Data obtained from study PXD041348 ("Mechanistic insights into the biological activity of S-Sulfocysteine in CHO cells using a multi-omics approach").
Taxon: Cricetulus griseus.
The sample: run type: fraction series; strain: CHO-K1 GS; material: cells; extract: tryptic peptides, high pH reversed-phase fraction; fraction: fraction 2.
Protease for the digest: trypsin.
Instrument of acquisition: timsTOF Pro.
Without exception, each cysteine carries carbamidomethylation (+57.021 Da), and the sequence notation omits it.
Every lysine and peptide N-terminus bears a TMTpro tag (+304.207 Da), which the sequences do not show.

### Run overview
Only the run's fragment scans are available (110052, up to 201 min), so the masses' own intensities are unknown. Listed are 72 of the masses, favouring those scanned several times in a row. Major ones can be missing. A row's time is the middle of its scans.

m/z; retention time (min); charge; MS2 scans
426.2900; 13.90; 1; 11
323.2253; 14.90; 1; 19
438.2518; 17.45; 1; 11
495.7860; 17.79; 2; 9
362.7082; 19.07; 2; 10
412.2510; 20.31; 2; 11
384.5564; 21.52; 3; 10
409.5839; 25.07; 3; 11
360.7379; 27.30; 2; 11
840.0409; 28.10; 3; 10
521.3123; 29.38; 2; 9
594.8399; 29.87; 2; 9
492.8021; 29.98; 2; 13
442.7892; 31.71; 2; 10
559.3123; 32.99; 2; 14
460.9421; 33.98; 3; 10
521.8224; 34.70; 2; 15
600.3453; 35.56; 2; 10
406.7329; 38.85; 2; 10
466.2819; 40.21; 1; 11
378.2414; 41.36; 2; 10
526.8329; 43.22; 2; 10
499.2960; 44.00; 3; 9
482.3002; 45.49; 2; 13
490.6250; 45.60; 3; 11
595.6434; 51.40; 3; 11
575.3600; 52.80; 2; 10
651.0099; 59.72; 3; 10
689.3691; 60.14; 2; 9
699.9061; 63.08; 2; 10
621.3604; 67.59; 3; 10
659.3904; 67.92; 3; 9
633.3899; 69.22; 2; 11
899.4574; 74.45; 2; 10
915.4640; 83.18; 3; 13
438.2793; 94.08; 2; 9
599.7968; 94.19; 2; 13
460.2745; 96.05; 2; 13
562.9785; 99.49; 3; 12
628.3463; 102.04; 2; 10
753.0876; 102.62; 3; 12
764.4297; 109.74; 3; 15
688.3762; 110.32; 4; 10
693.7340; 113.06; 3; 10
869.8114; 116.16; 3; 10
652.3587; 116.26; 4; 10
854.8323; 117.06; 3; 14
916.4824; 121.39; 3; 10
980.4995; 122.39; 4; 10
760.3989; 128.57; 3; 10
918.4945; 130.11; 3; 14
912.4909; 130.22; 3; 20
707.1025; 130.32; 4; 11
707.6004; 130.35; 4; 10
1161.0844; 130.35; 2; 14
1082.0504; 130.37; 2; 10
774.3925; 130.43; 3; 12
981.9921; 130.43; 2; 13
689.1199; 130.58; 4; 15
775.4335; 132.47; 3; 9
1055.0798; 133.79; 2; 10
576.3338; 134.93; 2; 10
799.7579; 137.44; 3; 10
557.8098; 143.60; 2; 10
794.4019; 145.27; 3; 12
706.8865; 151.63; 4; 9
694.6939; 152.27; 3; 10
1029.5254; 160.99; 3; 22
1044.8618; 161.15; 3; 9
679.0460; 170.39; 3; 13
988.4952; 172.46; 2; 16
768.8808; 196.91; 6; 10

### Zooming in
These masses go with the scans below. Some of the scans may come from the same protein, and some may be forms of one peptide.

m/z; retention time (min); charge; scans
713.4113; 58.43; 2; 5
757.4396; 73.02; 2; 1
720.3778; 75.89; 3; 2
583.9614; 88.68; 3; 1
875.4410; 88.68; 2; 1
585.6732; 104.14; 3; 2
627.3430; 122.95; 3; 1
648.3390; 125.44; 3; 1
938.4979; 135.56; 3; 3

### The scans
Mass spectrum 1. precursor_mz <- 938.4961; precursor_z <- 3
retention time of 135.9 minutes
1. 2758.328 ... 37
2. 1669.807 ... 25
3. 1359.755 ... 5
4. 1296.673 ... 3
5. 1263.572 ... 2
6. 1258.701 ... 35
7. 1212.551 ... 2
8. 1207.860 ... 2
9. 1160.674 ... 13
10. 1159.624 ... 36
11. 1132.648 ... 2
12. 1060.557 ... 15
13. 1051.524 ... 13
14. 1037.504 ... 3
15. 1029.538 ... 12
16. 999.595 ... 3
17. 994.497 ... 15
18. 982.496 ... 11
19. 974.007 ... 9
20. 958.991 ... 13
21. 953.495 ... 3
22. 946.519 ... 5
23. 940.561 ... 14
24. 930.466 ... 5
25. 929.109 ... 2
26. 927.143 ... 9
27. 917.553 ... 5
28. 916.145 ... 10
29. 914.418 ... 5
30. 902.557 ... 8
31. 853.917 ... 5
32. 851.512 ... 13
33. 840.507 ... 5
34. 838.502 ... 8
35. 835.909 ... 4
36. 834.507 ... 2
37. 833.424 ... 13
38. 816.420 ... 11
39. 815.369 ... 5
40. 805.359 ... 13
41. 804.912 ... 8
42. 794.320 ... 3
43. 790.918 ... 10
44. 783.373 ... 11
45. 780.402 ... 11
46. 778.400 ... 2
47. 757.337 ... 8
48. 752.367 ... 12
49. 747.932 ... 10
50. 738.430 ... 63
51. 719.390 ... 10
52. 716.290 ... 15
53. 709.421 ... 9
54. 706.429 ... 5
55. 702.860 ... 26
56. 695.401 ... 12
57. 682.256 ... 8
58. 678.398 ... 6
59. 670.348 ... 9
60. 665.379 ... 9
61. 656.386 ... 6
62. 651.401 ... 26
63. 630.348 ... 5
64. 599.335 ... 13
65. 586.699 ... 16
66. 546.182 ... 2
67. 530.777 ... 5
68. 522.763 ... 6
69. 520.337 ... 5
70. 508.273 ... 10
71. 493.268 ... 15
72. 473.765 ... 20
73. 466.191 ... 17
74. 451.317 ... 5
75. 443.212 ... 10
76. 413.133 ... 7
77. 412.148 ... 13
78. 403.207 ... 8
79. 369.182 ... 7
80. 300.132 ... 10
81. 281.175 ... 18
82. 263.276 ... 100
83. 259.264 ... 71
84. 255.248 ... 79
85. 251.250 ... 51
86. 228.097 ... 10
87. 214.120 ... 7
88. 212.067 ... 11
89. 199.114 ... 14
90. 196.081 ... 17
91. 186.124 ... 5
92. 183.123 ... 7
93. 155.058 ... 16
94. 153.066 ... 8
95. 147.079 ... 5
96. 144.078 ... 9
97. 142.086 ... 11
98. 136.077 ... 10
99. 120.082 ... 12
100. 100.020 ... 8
Fragment matches: none
Ranked matches: unassigned

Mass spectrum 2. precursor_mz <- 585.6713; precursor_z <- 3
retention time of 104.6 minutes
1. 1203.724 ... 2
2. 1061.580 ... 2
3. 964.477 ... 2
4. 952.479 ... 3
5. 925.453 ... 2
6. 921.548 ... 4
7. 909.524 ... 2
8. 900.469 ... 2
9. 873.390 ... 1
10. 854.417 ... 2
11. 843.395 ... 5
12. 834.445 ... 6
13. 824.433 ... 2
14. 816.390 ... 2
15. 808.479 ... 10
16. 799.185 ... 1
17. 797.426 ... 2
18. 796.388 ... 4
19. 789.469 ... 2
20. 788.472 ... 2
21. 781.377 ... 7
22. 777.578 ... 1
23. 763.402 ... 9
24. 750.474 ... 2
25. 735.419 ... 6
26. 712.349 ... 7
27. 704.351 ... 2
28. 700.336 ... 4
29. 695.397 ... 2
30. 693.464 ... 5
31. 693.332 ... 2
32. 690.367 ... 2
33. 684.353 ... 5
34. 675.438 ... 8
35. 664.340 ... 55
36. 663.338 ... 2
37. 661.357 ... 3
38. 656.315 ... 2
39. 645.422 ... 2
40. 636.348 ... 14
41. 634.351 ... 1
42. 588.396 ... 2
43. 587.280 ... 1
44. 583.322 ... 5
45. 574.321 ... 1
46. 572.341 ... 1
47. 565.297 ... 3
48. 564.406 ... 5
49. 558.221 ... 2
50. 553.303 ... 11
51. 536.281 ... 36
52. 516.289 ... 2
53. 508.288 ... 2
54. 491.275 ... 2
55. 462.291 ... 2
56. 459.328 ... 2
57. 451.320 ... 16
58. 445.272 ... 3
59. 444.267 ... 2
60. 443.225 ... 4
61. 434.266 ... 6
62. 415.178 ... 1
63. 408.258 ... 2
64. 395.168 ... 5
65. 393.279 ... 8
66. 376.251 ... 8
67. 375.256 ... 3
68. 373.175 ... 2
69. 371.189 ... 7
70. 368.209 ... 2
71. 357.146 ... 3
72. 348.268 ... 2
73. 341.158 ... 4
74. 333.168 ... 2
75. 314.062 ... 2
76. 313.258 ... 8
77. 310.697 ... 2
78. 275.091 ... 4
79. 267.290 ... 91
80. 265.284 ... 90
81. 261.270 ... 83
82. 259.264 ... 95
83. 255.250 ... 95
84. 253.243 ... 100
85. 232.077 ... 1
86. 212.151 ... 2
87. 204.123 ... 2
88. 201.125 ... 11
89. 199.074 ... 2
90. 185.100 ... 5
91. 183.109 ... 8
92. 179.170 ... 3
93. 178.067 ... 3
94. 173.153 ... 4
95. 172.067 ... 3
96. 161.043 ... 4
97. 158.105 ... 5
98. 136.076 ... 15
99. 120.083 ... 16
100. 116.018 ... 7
Fragment matches:
y1+ +K: 451.32
y2+ +I: 564.41
y4+ +DE: 808.48
y5+ +L: 921.55
y9++: 690.37
b1+ +A: 376.25
b2+ +C: 536.28
b3+ +Q: 664.34
b4+ +V: 763.40
b5+ +A: 834.45
y3-H2O+: 675.44
a2+: 508.29
a3+: 636.35
Ranked matches:
1) ACQVALDEIK (99%)
Protein: ADP ribosylation factor guanine nucleotide exchange factor 2 (Arfgef2, A0A8C2MHG9)

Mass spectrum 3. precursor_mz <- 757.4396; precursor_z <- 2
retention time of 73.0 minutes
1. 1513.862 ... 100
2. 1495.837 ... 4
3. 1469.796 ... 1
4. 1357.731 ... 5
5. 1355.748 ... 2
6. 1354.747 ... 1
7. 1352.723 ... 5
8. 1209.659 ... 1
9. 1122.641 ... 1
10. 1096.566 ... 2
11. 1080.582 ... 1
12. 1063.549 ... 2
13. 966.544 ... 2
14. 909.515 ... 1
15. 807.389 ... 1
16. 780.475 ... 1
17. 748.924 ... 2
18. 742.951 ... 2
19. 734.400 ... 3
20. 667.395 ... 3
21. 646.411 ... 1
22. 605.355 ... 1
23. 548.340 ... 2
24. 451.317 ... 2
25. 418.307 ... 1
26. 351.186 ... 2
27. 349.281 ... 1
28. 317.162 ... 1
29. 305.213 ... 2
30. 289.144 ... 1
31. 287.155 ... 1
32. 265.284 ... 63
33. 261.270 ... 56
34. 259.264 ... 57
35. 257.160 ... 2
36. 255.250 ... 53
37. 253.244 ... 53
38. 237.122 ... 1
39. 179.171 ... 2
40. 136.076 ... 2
Fragment matches:
y1+ +K: 451.32
y3+ +SE: 667.40
y4+ +I: 780.48
y5+ +E: 909.52
y6+ +G: 966.54
y8+ +GV: 1122.64
b3+ +SGV: 548.34
b4+ +G: 605.36
b5+ +E: 734.40
b8+ +ISE: 1063.55
precursor-NH3++: 748.92
precursor+: 1513.86
tag ion: 305.21
Ranked matches:
1) SGVGEISEK (90%)
Protein: Protein MGARP N-terminal domain-containing protein (H671_1g2665, A0A061IPT2)

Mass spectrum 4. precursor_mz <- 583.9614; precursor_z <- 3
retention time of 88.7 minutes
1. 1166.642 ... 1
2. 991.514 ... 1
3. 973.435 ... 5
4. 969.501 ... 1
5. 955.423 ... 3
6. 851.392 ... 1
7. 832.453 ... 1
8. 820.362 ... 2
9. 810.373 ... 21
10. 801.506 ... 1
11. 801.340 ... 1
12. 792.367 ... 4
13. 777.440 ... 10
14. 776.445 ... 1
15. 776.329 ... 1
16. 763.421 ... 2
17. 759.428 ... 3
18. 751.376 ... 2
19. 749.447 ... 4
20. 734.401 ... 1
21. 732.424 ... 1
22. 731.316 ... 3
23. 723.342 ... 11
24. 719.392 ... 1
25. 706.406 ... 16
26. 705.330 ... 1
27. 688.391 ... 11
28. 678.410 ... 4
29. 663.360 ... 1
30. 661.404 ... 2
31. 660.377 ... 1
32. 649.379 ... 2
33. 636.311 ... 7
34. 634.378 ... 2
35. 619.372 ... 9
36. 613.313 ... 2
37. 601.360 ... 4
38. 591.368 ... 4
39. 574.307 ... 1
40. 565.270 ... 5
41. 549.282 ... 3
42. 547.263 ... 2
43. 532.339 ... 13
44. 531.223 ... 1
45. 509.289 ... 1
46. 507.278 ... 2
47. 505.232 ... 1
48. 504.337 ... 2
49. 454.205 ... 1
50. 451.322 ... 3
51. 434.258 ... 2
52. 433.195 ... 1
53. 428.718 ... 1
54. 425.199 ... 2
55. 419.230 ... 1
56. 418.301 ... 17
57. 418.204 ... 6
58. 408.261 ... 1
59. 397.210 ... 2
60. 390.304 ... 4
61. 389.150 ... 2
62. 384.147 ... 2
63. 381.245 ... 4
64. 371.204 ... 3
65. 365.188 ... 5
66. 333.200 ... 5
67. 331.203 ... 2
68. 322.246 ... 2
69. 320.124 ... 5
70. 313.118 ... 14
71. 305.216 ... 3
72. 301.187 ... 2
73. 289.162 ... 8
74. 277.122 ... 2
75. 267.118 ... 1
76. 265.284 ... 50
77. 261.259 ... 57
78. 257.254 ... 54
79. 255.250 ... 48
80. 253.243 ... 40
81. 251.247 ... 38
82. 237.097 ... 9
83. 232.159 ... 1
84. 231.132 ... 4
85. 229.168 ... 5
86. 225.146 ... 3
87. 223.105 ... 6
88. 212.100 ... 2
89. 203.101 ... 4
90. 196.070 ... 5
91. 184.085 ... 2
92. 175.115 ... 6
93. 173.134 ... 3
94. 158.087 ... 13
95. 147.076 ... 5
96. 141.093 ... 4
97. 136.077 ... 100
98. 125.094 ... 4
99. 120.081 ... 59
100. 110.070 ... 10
Fragment matches:
y2+ +NR: 289.16
y3+ +E: 418.20
y4+ +F: 565.27
y5+ +A: 636.31
y6+ +S: 723.34
y7+ +S: 810.37
y8+ +Y: 973.44
b1+ +I: 418.30
b2+ +N: 532.34
b3+ +S: 619.37
b4+ +S: 706.41
b5+ +A: 777.44
y4-H2O+: 547.26
y6-H2O+: 705.33
y7-H2O+: 792.37
y8-H2O+: 955.42
b3-H2O+: 601.36
b4-H2O+: 688.39
b5-H2O+: 759.43
a1+: 390.30
a4+: 678.41
a5+: 749.45
imm(F): 120.08
imm(Y): 136.08
tag ion: 305.22
Ranked matches:
1) INSSAYSSAFENR (99%)
Protein: Ferroptosis suppressor protein 1 (Aifm2, A0A9J7EVD9)

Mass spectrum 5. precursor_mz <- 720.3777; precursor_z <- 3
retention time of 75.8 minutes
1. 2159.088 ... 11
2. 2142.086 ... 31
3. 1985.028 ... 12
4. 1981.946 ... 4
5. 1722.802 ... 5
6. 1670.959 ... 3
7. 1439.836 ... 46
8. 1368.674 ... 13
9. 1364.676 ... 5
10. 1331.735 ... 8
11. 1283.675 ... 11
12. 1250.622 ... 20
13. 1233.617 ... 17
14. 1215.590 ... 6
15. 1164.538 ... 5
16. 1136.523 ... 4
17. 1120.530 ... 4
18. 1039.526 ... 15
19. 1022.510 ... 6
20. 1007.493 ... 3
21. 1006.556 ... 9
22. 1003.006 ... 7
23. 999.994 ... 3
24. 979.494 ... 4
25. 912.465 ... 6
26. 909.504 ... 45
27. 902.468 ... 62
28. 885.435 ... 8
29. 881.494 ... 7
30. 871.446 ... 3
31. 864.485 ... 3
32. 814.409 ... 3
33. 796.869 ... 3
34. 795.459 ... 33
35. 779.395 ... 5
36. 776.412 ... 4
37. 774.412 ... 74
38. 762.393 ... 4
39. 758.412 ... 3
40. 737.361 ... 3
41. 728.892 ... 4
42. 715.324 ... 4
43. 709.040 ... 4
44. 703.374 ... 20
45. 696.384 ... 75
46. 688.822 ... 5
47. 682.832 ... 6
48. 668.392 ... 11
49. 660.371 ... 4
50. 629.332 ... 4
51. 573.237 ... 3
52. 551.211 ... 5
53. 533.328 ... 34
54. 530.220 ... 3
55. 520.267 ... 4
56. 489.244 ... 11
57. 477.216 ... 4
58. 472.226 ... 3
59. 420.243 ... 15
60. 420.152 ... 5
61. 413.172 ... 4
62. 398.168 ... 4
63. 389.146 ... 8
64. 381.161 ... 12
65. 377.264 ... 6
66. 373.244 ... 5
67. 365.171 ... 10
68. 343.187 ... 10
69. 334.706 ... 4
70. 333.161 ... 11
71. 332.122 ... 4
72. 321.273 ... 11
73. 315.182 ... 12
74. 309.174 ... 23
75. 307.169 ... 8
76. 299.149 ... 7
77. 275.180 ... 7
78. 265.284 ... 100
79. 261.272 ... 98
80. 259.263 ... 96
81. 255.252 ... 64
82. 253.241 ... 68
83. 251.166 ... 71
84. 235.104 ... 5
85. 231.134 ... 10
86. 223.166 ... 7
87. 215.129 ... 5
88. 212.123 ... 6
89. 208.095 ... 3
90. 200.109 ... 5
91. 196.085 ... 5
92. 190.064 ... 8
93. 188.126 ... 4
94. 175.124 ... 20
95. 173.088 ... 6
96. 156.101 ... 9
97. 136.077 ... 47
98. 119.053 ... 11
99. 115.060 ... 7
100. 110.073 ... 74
Fragment matches:
y4+: 489.24
y6+ +TL: 703.37
y7+ +A: 774.41
y8+ +Q: 902.47
y9+ +H: 1039.53
y9++: 520.27
y11+ +PN: 1250.62
y12+ +N: 1364.68
y12++: 682.83
b1+ +D: 420.24
b2+ +L: 533.33
b3+ +Y: 696.38
b4+ +V: 795.46
b5+ +N: 909.50
b6+ +P: 1006.56
b8++ +NH: 629.33
b10++ +QA: 728.89
b11++ +T: 779.40
b15+: 1985.03
y6-H2O++: 343.19
y8-NH3+: 885.44
y9-NH3+: 1022.51
y11-NH3+: 1233.62
b9-NH3+: 1368.67
a3+: 668.39
imm(H): 110.07
imm(Y): 136.08
Ranked matches:
1) DLYVNPNHQATLGQER (99%)
Protein: ADP ribosylation factor guanine nucleotide exchange factor 2 (Arfgef2, A0A8C2MHG9)

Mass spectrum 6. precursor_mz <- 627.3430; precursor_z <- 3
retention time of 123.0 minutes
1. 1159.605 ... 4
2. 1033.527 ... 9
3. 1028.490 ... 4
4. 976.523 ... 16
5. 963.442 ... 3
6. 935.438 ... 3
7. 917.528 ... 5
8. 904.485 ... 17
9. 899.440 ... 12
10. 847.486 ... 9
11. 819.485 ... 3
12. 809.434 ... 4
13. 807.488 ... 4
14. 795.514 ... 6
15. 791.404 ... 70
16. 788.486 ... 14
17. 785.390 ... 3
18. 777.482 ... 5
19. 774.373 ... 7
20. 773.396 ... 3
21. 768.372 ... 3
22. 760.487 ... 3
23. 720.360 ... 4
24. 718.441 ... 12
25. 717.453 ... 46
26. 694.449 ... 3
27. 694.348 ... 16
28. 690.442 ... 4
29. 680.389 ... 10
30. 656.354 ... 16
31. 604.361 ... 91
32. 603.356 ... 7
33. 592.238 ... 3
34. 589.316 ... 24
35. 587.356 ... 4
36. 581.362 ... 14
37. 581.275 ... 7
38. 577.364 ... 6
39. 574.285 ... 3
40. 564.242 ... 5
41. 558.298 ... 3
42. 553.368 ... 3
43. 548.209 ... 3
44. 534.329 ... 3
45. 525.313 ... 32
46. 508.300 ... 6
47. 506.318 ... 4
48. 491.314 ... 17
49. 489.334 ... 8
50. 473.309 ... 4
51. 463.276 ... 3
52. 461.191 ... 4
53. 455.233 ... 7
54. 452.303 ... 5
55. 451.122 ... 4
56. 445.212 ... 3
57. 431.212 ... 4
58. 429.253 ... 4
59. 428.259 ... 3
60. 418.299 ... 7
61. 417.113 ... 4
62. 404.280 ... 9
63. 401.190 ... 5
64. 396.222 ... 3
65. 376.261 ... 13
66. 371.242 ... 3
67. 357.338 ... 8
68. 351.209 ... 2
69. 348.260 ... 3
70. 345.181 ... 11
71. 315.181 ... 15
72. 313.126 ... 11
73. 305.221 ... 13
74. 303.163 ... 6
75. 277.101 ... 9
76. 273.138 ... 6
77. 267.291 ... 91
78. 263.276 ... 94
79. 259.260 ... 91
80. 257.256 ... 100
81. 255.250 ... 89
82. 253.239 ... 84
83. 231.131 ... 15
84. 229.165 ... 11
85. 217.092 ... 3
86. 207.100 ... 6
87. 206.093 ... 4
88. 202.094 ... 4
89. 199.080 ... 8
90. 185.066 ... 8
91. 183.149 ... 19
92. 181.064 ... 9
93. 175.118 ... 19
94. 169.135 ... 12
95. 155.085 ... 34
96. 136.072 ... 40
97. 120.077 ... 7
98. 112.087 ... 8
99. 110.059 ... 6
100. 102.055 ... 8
Fragment matches:
y1+ +R: 175.12
y4+ +NEY: 581.28
y5+ +L: 694.35
y6+ +P: 791.40
y7+ +L: 904.49
y8+ +E: 1033.53
b1+ +V: 404.28
b2+ +S: 491.31
b4+ +NL: 718.44
b5+ +E: 847.49
b6+ +E: 976.52
y4-NH3+: 564.24
y6-H2O+: 773.40
y6-NH3+: 774.37
b2-H2O+: 473.31
a3+: 577.36
a4+: 690.44
a5+: 819.49
imm(E): 102.06
imm(R-NH3): 112.09
Ranked matches:
1) VSNLEELPLNEYR (99%)
Protein: Ferroptosis suppressor protein 1 (Aifm2, A0A9J7EVD9)

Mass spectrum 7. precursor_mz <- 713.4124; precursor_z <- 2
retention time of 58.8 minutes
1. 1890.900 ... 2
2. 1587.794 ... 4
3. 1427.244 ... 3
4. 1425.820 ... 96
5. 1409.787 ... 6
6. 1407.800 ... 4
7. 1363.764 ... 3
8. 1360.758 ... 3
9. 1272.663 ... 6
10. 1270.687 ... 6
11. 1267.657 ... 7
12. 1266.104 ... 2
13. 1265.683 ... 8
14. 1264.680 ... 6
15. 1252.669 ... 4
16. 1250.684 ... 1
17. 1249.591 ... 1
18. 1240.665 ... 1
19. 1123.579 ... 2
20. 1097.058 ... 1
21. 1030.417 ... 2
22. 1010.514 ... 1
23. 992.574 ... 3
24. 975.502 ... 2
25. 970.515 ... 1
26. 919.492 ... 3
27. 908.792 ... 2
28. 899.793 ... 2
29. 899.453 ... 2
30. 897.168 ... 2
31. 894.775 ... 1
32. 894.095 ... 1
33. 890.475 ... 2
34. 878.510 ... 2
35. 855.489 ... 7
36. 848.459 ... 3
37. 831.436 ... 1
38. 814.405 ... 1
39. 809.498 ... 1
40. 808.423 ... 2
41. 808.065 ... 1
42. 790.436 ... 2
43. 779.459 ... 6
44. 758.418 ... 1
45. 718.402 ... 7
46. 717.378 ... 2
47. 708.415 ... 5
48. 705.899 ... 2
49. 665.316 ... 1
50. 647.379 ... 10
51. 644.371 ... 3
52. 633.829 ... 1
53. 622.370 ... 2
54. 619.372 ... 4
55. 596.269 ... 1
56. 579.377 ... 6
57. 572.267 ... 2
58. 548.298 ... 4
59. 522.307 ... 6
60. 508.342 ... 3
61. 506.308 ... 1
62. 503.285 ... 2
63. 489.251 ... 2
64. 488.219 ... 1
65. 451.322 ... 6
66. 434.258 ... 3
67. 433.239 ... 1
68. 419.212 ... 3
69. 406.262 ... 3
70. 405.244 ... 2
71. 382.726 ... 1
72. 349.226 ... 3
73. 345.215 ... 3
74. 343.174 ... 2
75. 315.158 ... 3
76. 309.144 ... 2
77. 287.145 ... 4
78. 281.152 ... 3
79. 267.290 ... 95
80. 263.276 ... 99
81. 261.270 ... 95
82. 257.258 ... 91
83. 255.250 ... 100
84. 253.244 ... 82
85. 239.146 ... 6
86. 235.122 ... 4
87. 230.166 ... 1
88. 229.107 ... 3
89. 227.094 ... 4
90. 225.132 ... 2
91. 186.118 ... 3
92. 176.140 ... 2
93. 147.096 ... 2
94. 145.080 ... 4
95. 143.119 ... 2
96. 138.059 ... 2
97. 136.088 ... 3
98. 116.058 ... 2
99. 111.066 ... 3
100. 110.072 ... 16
Fragment matches:
y1+ +K: 451.32
y2+ +G: 508.34
y3+ +A: 579.38
y4+ +E: 708.42
y5+ +A: 779.46
y6+ +V: 878.51
y7+ +N: 992.57
b1+ +E: 434.26
b2+ +N: 548.30
b3+ +V: 647.38
b4+ +A: 718.40
b7+ +EAG: 975.50
a1+: 406.26
a3+: 619.37
precursor+: 1425.82
Ranked matches:
1) ENVAEAGK (90%)
Protein: Protein MGARP N-terminal domain-containing protein (H671_1g2665, A0A061IPT2)

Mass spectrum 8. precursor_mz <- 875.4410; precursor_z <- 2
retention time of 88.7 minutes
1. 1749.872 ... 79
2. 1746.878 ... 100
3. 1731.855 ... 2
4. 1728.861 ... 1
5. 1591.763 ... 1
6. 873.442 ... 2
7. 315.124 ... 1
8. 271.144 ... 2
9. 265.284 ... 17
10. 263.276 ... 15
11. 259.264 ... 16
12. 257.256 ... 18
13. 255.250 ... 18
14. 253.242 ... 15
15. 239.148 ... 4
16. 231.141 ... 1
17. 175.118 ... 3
Fragment matches:
y1+ +R: 175.12
precursor+: 1749.87
Ranked matches:
1) INSSAYSSAFENR (60%)
Protein: Ferroptosis suppressor protein 1 (Aifm2, A0A9J7EVD9), if the peptide is right

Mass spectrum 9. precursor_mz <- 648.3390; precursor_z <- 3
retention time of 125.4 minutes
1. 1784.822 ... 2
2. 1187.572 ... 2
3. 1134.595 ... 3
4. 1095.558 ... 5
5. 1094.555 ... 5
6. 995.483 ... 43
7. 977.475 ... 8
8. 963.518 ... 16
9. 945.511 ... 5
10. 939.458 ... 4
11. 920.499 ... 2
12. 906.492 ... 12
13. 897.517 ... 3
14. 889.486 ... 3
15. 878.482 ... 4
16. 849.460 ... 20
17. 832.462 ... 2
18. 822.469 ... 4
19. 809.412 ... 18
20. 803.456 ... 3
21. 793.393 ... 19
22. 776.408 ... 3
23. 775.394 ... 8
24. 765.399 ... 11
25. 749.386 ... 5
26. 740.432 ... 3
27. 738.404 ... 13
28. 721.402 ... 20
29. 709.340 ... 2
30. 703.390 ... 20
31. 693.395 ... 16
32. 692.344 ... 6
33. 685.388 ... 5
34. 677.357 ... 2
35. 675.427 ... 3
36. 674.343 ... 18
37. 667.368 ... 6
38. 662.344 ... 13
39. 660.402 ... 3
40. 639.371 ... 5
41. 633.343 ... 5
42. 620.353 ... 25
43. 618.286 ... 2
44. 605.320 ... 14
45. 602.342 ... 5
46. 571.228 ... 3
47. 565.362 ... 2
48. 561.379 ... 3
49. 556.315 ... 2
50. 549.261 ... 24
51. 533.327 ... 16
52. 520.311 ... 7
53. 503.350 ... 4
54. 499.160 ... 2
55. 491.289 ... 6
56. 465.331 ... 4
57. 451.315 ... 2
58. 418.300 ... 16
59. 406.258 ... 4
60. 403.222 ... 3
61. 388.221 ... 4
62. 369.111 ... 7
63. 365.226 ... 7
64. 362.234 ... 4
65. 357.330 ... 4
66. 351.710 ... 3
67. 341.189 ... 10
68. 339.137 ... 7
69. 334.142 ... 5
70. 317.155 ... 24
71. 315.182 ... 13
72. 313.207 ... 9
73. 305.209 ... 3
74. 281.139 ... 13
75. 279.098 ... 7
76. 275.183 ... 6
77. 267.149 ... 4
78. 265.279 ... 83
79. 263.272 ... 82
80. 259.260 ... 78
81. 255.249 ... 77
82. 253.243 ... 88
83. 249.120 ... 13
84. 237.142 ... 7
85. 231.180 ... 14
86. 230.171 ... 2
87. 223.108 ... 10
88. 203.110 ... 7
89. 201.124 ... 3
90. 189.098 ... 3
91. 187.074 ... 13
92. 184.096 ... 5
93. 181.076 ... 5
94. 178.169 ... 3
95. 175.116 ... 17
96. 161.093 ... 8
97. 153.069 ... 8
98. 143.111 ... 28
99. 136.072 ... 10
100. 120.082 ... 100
Fragment matches:
y1+ +R: 175.12
y5+: 549.26
y6+ +L: 662.34
y7+ +F: 809.41
y9+ +GE: 995.48
y10+ +V: 1094.56
b1+ +L: 418.30
b2+ +D: 533.33
b3+ +S: 620.35
b4+ +T: 721.40
b5+ +Q: 849.46
b8+ +VGE: 1134.60
y9-H2O+: 977.48
b3-H2O+: 602.34
b4-H2O+: 703.39
imm(F): 120.08
y10+ isotope: 1095.56
Ranked matches:
1) LDSTQVGEFLGESTR (99%)
Protein: ADP ribosylation factor guanine nucleotide exchange factor 2 (Arfgef2, A0A8C2MHG9)

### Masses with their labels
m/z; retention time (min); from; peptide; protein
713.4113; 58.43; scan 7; ENVAEAGK; Protein MGARP N-terminal domain-containing protein (A0A061IPT2)
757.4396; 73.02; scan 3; SGVGEISEK; Protein MGARP N-terminal domain-containing protein (A0A061IPT2)
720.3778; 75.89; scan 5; DLYVNPNHQATLGQER; Arfgef2
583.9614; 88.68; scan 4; INSSAYSSAFENR; Aifm2
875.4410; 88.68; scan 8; INSSAYSSAFENR (uncertain); Aifm2, if the peptide is right
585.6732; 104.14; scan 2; ACQVALDEIK; Arfgef2
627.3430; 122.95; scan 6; VSNLEELPLNEYR; Aifm2
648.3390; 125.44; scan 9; LDSTQVGEFLGESTR; Arfgef2
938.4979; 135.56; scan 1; unknown; -

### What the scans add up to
- Scans 2, 5 and 9: 3 peptides of ADP ribosylation factor guanine nucleotide exchange factor 2 (Arfgef2, A0A8C2MHG9). These scans cover residues 35-44, 587-602 and 695-709 of its 1792 residues.
- Scans 3 and 7: 2 peptides of Protein MGARP N-terminal domain-containing protein (H671_1g2665, A0A061IPT2). These scans cover residues 97-104 and 107-115 of its 291 residues.
- Scans 4 and 6: 2 peptides of Ferroptosis suppressor protein 1 (Aifm2, A0A9J7EVD9). These scans cover residues 234-246 and 272-284 of its 398 residues. Scan 8 may belong here too.